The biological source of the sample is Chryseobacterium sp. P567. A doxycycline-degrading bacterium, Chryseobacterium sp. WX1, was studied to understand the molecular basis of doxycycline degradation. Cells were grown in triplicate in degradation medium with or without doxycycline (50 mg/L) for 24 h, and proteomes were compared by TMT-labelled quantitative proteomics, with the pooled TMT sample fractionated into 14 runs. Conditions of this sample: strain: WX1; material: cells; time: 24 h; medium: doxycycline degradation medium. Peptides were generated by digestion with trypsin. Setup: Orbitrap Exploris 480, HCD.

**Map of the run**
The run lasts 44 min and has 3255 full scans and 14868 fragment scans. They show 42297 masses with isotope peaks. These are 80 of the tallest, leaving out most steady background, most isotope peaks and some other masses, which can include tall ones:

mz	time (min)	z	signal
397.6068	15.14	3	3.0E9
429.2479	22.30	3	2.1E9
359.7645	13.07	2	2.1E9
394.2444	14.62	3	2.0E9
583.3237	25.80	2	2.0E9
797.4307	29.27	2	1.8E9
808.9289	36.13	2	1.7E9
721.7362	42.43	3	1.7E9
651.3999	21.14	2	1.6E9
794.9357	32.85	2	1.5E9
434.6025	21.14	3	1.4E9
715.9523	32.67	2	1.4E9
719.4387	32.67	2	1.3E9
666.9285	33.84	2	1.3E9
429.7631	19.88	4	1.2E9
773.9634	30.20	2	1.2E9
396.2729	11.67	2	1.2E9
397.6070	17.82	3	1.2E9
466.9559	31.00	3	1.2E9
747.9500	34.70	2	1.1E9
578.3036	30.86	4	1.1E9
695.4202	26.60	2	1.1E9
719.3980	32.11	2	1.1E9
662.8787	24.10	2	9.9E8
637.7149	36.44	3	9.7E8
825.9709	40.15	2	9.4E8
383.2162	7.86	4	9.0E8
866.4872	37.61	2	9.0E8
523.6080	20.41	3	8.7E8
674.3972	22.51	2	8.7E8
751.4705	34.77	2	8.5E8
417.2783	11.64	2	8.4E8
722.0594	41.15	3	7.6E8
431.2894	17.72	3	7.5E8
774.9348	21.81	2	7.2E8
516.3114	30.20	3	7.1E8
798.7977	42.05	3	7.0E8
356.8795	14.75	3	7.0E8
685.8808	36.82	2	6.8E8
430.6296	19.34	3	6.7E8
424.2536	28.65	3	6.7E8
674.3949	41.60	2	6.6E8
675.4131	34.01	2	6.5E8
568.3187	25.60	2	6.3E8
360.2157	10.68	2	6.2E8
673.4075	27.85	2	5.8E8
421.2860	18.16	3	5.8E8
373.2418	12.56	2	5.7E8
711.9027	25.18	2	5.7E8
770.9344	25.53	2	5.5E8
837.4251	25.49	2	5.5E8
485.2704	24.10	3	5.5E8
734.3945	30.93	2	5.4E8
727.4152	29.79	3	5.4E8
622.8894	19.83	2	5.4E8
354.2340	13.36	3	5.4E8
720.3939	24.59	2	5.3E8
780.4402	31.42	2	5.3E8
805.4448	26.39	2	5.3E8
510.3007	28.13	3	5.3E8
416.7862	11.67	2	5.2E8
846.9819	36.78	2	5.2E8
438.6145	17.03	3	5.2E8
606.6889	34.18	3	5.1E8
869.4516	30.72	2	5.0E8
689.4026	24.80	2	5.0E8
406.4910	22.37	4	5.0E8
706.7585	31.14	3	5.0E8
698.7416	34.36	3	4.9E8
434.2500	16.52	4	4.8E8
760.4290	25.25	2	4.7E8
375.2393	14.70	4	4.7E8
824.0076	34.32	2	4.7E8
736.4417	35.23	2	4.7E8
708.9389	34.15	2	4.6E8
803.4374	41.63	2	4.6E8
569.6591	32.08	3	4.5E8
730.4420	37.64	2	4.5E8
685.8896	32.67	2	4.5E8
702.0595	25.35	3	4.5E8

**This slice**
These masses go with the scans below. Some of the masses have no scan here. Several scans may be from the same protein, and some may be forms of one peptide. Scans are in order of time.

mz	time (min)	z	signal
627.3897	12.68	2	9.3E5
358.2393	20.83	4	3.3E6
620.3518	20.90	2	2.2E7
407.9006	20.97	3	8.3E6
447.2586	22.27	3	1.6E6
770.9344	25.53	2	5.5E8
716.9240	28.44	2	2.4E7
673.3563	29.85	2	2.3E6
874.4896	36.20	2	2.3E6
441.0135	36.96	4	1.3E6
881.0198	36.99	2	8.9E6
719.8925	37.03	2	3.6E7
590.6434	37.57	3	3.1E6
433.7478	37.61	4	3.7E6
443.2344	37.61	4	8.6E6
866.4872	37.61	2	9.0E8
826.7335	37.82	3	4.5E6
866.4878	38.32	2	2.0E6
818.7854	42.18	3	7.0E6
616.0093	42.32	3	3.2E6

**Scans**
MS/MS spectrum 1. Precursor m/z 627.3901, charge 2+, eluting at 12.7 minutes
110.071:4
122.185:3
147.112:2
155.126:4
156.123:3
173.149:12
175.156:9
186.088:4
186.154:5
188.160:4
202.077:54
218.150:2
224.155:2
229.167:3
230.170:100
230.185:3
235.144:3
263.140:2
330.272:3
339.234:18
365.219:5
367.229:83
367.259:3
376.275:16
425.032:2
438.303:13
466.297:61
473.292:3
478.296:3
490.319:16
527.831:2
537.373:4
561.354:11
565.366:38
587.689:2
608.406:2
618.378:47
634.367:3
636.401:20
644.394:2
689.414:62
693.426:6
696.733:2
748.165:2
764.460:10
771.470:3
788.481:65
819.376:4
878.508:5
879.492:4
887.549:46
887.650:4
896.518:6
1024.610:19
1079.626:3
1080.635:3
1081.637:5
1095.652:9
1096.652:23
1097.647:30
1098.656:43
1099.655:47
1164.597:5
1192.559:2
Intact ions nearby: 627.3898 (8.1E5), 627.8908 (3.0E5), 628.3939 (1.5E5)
Explained peaks:
110.071  immonium H
186.088  internal AN
230.170  whole tag
339.234  a1
367.229  b1
376.275  y1
438.303  a2
466.297  b2
473.292  y2-17
490.319  y2
537.373  a3
561.354  y3
565.366  b3
608.406  a4
618.378  y4
636.401  b4
689.414  y5
693.426  b5
764.460  b6
788.481  y6
878.508  b7
887.549  y7
Putative peptide: (+229.16)-HVVAGANK(+229.16)
Reliability: near certain, 99%

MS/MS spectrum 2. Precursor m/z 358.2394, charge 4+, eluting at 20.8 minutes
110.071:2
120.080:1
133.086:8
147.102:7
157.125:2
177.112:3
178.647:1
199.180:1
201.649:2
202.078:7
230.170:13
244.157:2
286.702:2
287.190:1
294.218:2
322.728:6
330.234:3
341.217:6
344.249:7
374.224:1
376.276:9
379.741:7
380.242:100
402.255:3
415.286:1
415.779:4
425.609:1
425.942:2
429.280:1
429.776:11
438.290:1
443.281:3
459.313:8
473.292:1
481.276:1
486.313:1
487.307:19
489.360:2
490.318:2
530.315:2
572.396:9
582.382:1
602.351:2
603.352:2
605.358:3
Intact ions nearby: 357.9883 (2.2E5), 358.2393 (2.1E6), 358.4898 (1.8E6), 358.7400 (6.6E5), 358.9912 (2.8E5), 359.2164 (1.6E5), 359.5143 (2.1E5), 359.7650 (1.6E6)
Explained peaks:
230.170  whole tag
286.702  y3^2+
294.218  b1^2+
322.728  b2^2+
376.276  y1
380.242  b3^2+
429.776  b4^2+
459.313  y2
486.313  b5^2+
572.396  y3
Putative peptide: (+229.16)-K(+229.16)GDVIT(-18.01)K(+229.16)
Reliability: very likely, 90%

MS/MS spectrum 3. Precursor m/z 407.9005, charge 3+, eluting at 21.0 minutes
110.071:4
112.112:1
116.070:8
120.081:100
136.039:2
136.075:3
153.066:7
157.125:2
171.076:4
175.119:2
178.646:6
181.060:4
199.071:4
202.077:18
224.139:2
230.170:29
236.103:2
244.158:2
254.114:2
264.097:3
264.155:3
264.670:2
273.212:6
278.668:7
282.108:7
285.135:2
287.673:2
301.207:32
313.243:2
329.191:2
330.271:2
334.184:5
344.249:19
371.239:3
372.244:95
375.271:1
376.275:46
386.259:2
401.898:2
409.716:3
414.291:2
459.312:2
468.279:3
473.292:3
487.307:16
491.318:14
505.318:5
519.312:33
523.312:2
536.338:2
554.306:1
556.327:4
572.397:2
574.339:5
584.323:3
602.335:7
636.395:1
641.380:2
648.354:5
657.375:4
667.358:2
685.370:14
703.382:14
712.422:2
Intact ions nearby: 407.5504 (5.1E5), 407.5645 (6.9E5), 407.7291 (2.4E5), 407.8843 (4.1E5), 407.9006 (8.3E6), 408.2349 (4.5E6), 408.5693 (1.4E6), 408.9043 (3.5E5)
Explained peaks:
120.081  immonium F
171.076  internal ES(-18.01)-28
181.060  internal ES(-18.01)-18
199.071  internal ES(-18.01)
230.170  whole tag
244.158  y2-18^2+
273.212  a1
278.668  y3-18^2+
287.673  y3^2+
301.207  b1
344.249  a2
372.244  b2
376.275  y1
401.898  prec-18^3+
487.307  y2-18
491.318  a3
505.318  y2
519.312  b3
556.327  y3-18
574.339  y3
648.354  b4
685.370  y4-18
703.382  y4
Putative peptide: (+229.16)-AAFES(-18.01)EK(+229.16)
Reliability: likely, 80%
Close rivals: (+229.16)-AAFESE(-18.01)K(+229.16) - long shot, 10%

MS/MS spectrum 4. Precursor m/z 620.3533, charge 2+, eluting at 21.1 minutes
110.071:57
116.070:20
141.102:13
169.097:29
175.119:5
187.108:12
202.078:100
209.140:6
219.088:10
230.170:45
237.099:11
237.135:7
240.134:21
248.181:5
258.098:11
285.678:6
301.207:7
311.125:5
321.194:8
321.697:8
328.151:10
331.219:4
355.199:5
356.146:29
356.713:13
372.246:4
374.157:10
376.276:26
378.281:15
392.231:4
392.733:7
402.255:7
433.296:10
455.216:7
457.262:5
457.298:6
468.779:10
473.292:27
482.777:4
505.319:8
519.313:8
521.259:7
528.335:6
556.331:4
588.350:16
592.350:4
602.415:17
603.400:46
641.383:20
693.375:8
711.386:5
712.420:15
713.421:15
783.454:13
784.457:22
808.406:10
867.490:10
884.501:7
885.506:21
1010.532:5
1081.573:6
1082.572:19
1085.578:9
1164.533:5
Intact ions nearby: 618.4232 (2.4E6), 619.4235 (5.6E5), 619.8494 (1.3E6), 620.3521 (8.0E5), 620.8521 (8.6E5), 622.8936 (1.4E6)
Explained peaks:
230.170  whole tag
301.207  b1
372.246  b2
376.276  y1
505.319  y2
519.313  b3
592.350  y3
Putative peptide: (+229.16)-AAFESEK(+229.16)
Reliability: likely, 70%
Close rivals: another sequence or form - long shot, 30%

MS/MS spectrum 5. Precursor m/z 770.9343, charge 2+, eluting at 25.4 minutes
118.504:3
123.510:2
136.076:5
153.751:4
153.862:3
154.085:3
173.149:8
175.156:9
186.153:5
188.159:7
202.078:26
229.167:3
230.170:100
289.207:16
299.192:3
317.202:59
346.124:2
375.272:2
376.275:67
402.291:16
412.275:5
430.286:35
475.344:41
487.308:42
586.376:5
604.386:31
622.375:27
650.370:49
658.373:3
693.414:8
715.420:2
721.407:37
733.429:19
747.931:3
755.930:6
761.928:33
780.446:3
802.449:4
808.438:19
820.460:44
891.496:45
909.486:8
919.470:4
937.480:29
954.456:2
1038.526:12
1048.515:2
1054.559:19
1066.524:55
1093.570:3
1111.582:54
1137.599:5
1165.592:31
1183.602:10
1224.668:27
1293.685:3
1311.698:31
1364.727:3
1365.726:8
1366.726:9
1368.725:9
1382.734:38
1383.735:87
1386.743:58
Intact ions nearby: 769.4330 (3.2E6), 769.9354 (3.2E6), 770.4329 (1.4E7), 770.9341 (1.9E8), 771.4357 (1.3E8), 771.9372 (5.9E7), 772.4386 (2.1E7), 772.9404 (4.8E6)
Explained peaks:
136.076  immonium Y
230.170  whole tag
289.207  a1
317.202  b1
346.124  internal SEE
376.275  y1
402.291  a2
412.275  b2-18
430.286  b2
475.344  y2
487.308  b3
586.376  y3-18
604.386  y3
622.375  a4
650.370  b4
693.414  a5
715.420  y4-18
721.407  b5
733.429  y4
761.928  prec-18^2+
780.446  a6
802.449  y5-18
808.438  b6
820.460  y5
891.496  y6
909.486  a7
919.470  b7-18
937.480  b7
1038.526  a8
1048.515  b8-18
1054.559  y7
1066.524  b8
1093.570  y8-18
1111.582  y8
1137.599  a9
1165.592  b9
1224.668  y9
Putative peptide: (+229.16)-SLGYASEEVK(+229.16)
Reliability: near certain, 99%

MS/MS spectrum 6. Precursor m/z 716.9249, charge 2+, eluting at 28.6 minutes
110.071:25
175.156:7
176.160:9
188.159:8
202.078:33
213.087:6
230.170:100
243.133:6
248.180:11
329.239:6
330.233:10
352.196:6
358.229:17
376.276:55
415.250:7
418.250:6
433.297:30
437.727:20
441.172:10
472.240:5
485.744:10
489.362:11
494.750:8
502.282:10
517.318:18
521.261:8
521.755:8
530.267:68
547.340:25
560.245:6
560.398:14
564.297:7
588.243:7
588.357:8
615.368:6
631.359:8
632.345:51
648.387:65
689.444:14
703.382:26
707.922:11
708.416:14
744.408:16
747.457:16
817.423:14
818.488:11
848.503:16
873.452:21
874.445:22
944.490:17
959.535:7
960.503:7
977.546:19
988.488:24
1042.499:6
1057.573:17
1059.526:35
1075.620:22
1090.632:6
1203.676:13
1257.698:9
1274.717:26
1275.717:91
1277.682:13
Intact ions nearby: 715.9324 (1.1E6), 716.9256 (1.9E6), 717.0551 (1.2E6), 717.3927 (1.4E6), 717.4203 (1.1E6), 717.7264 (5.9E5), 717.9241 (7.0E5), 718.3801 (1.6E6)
Explained peaks:
230.170  whole tag
330.233  a1
358.229  b1
376.276  y1
415.250  b2
489.362  y2
502.282  b3
560.398  y3
615.368  b4
689.444  y4
707.922  prec-18^2+
708.416  prec-17^2+
744.408  b5
818.488  y5
873.452  b6
944.490  b7
1057.573  b8
1075.620  y8
Putative peptide: (+229.16)-QGSLEEALK(+229.16)
Reliability: near certain, 99%

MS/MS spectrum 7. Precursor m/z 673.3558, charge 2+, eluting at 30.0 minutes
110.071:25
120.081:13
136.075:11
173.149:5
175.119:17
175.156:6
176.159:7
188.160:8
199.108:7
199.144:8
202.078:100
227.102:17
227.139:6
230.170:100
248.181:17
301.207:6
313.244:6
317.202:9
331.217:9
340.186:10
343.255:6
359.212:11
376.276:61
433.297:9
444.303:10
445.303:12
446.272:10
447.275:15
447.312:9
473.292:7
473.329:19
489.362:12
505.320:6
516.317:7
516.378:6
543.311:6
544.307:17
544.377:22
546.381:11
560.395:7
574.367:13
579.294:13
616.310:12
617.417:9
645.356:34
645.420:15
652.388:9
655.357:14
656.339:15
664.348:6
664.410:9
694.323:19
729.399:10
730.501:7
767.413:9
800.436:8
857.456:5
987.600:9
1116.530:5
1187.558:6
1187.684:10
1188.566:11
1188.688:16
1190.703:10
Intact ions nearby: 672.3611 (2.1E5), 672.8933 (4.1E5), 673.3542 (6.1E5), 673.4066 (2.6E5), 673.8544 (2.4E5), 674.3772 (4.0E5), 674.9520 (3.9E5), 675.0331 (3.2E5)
Explained peaks:
120.081  immonium F
230.170  whole tag
317.202  b1
376.276  y1
505.320  y2
579.294  b3
652.388  y3
664.348  prec-18^2+
694.323  b4
767.413  y4
Putative peptide: (+229.16)-SFDDFEK(+229.16)
Reliability: very likely, 95%

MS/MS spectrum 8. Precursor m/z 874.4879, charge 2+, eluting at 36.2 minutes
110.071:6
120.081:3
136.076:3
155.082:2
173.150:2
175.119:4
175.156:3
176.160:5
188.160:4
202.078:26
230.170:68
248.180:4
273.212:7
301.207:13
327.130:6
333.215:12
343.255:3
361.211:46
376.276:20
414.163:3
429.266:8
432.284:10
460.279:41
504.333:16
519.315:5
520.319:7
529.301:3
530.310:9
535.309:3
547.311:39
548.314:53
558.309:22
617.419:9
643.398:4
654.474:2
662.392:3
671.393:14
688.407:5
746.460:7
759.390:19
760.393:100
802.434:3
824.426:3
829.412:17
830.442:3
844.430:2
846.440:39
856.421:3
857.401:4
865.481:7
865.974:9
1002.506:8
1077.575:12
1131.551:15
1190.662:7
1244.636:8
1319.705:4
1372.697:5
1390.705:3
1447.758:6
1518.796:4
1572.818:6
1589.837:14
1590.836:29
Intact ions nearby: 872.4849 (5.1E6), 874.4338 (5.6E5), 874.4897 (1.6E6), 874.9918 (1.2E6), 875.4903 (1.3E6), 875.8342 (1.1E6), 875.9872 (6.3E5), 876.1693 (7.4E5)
Explained peaks:
230.170  whole tag
273.212  a1
301.207  b1
376.276  y1
429.266  b2
504.333  y2
530.310  a3
558.309  b3
617.419  y3
643.398  a4
671.393  b4
746.460  y4
865.481  prec-18^2+
865.974  prec-17^2+
1002.506  b6
1077.575  y6
1131.551  b7
1190.662  y7
1244.636  b8
1319.705  y8
1372.697  b9
1447.758  y9
Putative peptide: (+229.16)-AQEIW(+15.99)EEIQK(+229.16)
Reliability: likely, 75%
Close rivals: another sequence or form - long shot, 25%

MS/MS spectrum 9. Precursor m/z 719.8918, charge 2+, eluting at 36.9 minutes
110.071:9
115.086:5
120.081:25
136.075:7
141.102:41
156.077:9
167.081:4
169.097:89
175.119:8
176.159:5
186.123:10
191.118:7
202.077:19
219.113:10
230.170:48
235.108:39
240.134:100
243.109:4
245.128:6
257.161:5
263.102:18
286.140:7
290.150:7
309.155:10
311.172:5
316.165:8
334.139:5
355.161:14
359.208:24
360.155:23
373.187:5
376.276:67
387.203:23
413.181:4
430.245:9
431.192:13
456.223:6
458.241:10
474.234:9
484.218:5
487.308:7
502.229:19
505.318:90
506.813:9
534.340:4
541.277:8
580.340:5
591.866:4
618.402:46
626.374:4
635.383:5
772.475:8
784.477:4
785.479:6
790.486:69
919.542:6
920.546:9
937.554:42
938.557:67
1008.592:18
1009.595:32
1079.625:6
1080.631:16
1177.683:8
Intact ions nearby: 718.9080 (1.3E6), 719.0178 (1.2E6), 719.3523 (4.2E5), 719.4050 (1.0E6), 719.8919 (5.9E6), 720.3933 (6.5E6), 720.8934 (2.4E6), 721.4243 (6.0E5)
Explained peaks:
120.081  immonium F
141.102  internal PA-28
169.097  internal PA
191.118  internal AF-28
219.113  internal AF
230.170  whole tag
235.108  a2
240.134  internal PAA
245.128  internal FP
263.102  b2
290.150  internal AAF
316.165  internal FPA
360.155  b3
376.276  y1
387.203  internal FPAA
413.181  b4-18
431.192  b4
458.241  internal PAAFA
474.234  a5
484.218  b5-18
487.308  y2-18
502.229  b5
505.318  y2
618.402  y3
772.475  y5-18
790.486  y5
919.542  y6-18
937.554  y6
1008.592  y7
1079.625  y8
Putative peptide: DFPAAFATIEK(+229.16)
Reliability: near certain, 99%

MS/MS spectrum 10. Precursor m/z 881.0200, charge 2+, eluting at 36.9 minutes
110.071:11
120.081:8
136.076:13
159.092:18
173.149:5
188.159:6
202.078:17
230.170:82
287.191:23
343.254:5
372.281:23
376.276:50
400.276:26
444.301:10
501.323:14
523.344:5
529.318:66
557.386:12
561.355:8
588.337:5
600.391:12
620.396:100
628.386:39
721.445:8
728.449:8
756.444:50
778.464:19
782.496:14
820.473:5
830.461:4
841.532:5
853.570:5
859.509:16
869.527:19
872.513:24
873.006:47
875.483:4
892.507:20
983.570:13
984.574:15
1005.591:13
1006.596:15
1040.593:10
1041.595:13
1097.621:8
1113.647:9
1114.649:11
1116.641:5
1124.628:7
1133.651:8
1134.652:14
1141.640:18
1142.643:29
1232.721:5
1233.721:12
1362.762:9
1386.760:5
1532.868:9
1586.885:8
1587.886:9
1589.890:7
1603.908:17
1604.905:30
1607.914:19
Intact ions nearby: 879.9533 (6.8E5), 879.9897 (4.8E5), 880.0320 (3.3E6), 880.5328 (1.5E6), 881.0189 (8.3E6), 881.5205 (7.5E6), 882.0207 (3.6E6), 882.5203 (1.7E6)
Explained peaks:
120.081  immonium F
230.170  whole tag
287.191  b1
372.281  a2
376.276  y1
400.276  b2
501.323  a3
523.344  y2
529.318  b3
600.391  a4
620.396  y3
628.386  b4
721.445  y4
728.449  a5
756.444  b5
778.464  y5
841.532  a6
869.527  b6
872.513  prec-17^2+
875.483  y6-17
892.507  y6
983.570  b7
984.574  b7 M+1
1005.591  y7
1006.596  y7 M+1
1040.593  b8
1041.595  b8 M+1
1113.647  a9
1114.649  a9 M+1
1133.651  y8
1141.640  b9
1232.721  y9
Putative peptide: (+229.16)-GIEVQLNGTPFK(+229.16)
Reliability: near certain, 99%

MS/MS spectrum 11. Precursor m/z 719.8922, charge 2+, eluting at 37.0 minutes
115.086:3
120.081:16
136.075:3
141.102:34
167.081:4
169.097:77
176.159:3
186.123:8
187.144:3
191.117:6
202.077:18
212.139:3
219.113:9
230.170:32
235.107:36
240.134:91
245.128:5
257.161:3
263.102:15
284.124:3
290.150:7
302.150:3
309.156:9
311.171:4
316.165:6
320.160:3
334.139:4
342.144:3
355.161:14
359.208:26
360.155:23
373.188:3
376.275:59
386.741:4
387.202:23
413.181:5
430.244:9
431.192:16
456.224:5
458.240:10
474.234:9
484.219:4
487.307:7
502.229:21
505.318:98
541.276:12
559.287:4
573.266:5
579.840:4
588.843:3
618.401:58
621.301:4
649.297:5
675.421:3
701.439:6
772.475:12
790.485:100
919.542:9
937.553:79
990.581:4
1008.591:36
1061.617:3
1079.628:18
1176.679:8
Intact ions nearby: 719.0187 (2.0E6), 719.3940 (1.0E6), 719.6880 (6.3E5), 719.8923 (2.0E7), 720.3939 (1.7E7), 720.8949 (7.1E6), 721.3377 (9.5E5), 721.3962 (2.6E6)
Same precursor as scan 9 and at about the same time. The peaks in common include that scan's b5, y1, y2, y3, y5, y6, y7 and y8.
Explained peaks:
120.081  immonium F
141.102  internal PA-28
169.097  internal PA
191.117  internal AF-28
219.113  internal AF
230.170  whole tag
235.107  a2
240.134  internal PAA
245.128  internal FP
263.102  b2
290.150  internal AAF
302.150  internal FAT-18
316.165  internal FPA
320.160  internal FAT
342.144  b3-18
360.155  b3
376.275  y1
386.741  y5-18^2+
387.202  internal FPAA
413.181  b4-18
431.192  b4
458.240  internal PAAFA
474.234  a5
484.219  b5-18
487.307  y2-18
502.229  b5
505.318  y2
559.287  internal PAAFAT
579.840  y9-18^2+
588.843  y9^2+
618.401  y3
621.301  a6
649.297  b6
701.439  y4-18
772.475  y5-18
790.485  y5
919.542  y6-18
937.553  y6
990.581  y7-18
1008.591  y7
1061.617  y8-18
1079.628  y8
1176.679  y9
Putative peptide: DFPAAFATIEK(+229.16)
Reliability: near certain, 99%

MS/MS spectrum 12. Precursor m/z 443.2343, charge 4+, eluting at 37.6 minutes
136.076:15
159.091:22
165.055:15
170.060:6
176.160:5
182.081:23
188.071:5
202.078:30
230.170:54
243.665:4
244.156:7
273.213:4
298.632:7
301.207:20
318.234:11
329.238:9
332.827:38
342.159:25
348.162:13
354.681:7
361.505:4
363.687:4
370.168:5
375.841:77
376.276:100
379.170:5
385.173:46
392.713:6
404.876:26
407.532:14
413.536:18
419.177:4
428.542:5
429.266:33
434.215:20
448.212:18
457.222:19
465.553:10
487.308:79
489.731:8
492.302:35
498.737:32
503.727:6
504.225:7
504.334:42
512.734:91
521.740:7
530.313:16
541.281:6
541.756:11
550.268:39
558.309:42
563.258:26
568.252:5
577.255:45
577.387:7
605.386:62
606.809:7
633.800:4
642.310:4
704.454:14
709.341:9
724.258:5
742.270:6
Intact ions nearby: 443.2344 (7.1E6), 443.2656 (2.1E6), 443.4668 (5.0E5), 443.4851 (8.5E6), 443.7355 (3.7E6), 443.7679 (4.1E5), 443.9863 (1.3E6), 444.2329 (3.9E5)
Explained peaks:
159.091  immonium W
230.170  whole tag
244.156  y2-17^2+
273.213  a1
301.207  b1
376.276  y1
429.266  b2
487.308  y2-17
504.334  y2
530.313  a3
541.281  b3-17
541.756  y6-17^2+
550.268  y6^2+
558.309  b3
606.809  y7^2+
Putative peptide: (+229.16)-AQEIWEEIQK(+229.16) plus a calcium ion in place of two protons (+37.947 Da), site not determined
Reliability: very likely, 90%

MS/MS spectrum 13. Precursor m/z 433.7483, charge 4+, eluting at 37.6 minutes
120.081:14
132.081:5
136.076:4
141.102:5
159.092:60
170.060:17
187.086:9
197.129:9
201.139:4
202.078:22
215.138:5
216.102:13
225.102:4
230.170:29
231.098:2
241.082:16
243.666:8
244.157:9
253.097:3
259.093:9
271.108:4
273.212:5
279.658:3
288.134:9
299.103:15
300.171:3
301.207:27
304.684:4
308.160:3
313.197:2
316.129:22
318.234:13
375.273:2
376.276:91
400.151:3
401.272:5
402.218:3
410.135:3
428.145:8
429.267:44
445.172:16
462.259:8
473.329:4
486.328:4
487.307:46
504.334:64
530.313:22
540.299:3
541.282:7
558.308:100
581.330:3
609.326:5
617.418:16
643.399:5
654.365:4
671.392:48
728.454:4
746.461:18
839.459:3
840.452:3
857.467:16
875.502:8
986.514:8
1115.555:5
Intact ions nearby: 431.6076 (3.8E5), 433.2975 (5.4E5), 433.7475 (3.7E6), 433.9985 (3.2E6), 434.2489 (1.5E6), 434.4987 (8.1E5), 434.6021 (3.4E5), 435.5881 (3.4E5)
Against scan 12, this peptide measures about 37.94 Da lighter. Shared peaks include that scan's b1, b2, b3, y1 and y2.
Explained peaks:
159.092  immonium W
230.170  whole tag
231.098  internal EE-28
241.082  internal EE-18
244.157  y2-17^2+
259.093  internal EE
273.212  a1
288.134  internal WE-28
300.171  internal IW
301.207  b1
316.129  internal WE
376.276  y1
401.272  a2
429.267  b2
445.172  internal WEE
487.307  y2-17
504.334  y2
530.313  a3
540.299  b3-18
541.282  b3-17
558.308  b3
617.418  y3
643.399  a4
654.365  b4-17
671.392  b4
728.454  y4-18
746.461  y4
839.459  b5-18
840.452  b5-17
857.467  b5
875.502  y5
986.514  b6
1115.555  b7
Putative peptide: (+229.16)-AQEIWEEIQK(+229.16)
Reliability: near certain, 99%

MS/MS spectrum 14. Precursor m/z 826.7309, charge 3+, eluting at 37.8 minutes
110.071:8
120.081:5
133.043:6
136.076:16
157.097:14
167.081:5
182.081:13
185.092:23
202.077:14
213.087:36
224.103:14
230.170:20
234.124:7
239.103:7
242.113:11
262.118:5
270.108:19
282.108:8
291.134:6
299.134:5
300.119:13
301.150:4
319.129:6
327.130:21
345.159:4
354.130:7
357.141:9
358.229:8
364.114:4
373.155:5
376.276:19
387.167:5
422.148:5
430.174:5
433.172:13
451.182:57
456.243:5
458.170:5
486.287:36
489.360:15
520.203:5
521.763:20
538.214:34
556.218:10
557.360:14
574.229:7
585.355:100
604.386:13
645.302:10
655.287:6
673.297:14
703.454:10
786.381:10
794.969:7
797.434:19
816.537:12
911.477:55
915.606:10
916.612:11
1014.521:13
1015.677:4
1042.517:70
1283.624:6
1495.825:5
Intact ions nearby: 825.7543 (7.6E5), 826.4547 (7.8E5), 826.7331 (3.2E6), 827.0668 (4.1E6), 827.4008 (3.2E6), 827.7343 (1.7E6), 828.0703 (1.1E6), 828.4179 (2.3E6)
Explained peaks:
136.076  immonium Y
157.097  internal GV
167.081  internal PS-18
182.081  y1
185.092  internal PS
213.087  internal PD
224.103  internal PSG-18
230.170  whole tag
239.103  y2
242.113  internal PSG
270.108  internal PDG
282.108  internal SPD-18
300.119  internal SPD
301.150  internal GSGV
327.130  internal PDN
354.130  y3
357.141  internal SPDG
358.229  b1
373.155  internal MPSG
430.174  internal NMPS
433.172  y4-18
451.182  y4
458.170  internal PDNM
486.287  b2
520.203  y5-18
538.214  y5
557.360  a3
585.355  b3
797.434  b5
911.477  b6
1014.521  a7
1042.517  b7
1283.624  b10
Putative peptide: (+229.16)-QQVPDNMPSGMGSGVIISPDGY
Reliability: near certain, 99%

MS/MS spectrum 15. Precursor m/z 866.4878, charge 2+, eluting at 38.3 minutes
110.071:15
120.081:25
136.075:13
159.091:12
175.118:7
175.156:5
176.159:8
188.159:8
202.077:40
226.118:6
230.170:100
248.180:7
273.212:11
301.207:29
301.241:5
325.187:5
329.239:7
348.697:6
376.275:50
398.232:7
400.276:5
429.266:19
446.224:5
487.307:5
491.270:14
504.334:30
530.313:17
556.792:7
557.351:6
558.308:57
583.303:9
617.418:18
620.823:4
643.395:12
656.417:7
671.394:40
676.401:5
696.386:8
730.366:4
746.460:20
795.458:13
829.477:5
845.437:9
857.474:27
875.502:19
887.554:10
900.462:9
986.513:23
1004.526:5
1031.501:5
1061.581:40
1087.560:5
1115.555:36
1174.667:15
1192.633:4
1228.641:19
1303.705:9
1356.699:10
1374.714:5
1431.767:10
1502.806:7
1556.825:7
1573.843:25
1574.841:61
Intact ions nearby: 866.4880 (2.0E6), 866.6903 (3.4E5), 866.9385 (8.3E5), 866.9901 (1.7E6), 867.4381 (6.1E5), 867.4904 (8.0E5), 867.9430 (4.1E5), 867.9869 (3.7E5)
Same neutral mass as scan 13, at another charge. The peaks in common include that scan's b5, b6, b7, y1, y2, y3, y4 and y5.
Explained peaks:
159.091  immonium W
230.170  whole tag
273.212  a1
301.207  b1
376.275  y1
429.266  b2
487.307  y2-17
504.334  y2
530.313  a3
558.308  b3
617.418  y3
643.395  a4
671.394  b4
746.460  y4
829.477  a5
857.474  b5
875.502  y5
986.513  b6
1061.581  y6
1087.560  a7
1115.555  b7
1174.667  y7
1228.641  b8
1303.705  y8
1356.699  b9
1431.767  y9
Putative peptide: (+229.16)-AQEIWEEIQK(+229.16)
Reliability: near certain, 99%

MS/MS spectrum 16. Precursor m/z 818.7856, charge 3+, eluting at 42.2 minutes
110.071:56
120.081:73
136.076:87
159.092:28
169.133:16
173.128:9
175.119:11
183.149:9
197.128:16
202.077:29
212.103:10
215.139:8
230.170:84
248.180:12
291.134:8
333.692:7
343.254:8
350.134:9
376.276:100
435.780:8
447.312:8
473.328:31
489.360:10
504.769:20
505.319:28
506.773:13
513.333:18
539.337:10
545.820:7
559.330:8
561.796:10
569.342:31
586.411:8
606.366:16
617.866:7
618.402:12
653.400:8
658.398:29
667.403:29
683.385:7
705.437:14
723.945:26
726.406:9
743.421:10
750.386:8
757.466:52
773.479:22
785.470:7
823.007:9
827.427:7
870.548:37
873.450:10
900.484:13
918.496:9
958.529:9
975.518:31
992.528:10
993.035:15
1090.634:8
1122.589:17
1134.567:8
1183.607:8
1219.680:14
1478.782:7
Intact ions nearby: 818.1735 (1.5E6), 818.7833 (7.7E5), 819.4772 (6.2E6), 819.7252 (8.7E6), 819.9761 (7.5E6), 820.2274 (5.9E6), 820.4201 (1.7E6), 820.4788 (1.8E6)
Explained peaks:
110.071  immonium H
120.081  immonium F
136.076  immonium Y
230.170  whole tag
350.134  internal YGE
376.276  y1
513.333  y2
559.330  b3
561.796  y8^2+
658.398  b4
757.466  b5
870.548  b6
918.496  y6
975.518  y7
1090.634  b8
1122.589  y8
1219.680  b9
Putative peptide: (+229.16)-VETVVIYGELFGGGYQHK(+229.16)
Reliability: near certain, 99%

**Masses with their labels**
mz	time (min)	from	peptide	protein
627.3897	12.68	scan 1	(+229.16)-HVVAGANK(+229.16)	PDZ domain-containing protein (A0A411DNM0)
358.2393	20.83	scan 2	(+229.16)-K(+229.16)GDVIT(-18.01)K(+229.16)	PDZ domain-containing protein (A0A411DNM0)
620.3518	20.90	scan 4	(+229.16)-AAFESEK(+229.16) (uncertain)	OmpH family outer membrane protein (A0A411DNP3), if the peptide is right
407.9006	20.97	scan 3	(+229.16)-AAFES(-18.01)EK(+229.16) (site uncertain)	OmpH family outer membrane protein (A0A411DNP3)
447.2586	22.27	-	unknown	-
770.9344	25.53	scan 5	(+229.16)-SLGYASEEVK(+229.16)	SusC/RagA family TonB-linked outer membrane protein (A0A0N0IX52)
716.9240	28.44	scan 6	(+229.16)-QGSLEEALK(+229.16)	RNA ligase (ATP) (A0A411DPP0)
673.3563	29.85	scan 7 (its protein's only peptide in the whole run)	(+229.16)-SFDDFEK(+229.16)	Tyrosine-protein phosphatase (A0A411DJH6) (rests on one peptide)
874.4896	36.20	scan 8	(+229.16)-AQEIW(+15.99)EEIQK(+229.16) (uncertain)	RNA ligase (ATP) (A0A411DPP0), if the peptide is right
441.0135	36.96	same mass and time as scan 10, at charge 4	(+229.16)-GIEVQLNGTPFK(+229.16)	SusC/RagA family TonB-linked outer membrane protein (A0A0N0IX52)
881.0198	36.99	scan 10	(+229.16)-GIEVQLNGTPFK(+229.16)	SusC/RagA family TonB-linked outer membrane protein (A0A0N0IX52)
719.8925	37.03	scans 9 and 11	DFPAAFATIEK(+229.16)	a variant or close relative of RNA ligase (ATP) (A0A411DPP0)
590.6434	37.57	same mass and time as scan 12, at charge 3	(+229.16)-AQEIWEEIQK(+229.16) with a calcium ion in place of two protons (+37.947 Da) (unlocalised)	RNA ligase (ATP) (A0A411DPP0)
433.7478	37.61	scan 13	(+229.16)-AQEIWEEIQK(+229.16)	RNA ligase (ATP) (A0A411DPP0)
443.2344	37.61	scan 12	(+229.16)-AQEIWEEIQK(+229.16), carrying a calcium ion in place of two protons (+37.947 Da) at an undetermined site	RNA ligase (ATP) (A0A411DPP0)
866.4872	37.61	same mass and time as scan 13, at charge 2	(+229.16)-AQEIWEEIQK(+229.16)	RNA ligase (ATP) (A0A411DPP0)
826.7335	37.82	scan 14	(+229.16)-QQVPDNMPSGMGSGVIISPDGY	PDZ domain-containing protein (A0A411DNM0)
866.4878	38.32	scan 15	(+229.16)-AQEIWEEIQK(+229.16)	RNA ligase (ATP) (A0A411DPP0)
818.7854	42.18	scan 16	(+229.16)-VETVVIYGELFGGGYQHK(+229.16)	RNA ligase (ATP) (A0A411DPP0)
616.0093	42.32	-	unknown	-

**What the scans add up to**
- Scans 1, 2 and 14: 3 peptides of PDZ domain-containing protein (EU348_12490, A0A411DNM0, Chryseobacterium indologenes). These scans cover residues 111-132, 138-145 and 352-358 of its 508 residues.
- Scans 5 and 10: 2 peptides of SusC/RagA family TonB-linked outer membrane protein (AOB46_06790, A0A0N0IX52, Chryseobacterium indologenes). These scans cover residues 49-58 and 711-722 of its 982 residues.
- Scans 6, 9, 11, 12, 13, 15 and 16: 4 peptides of RNA ligase (ATP) (EU348_14590, A0A411DPP0, Chryseobacterium indologenes) or of its close relatives. Scan 8 may belong here too.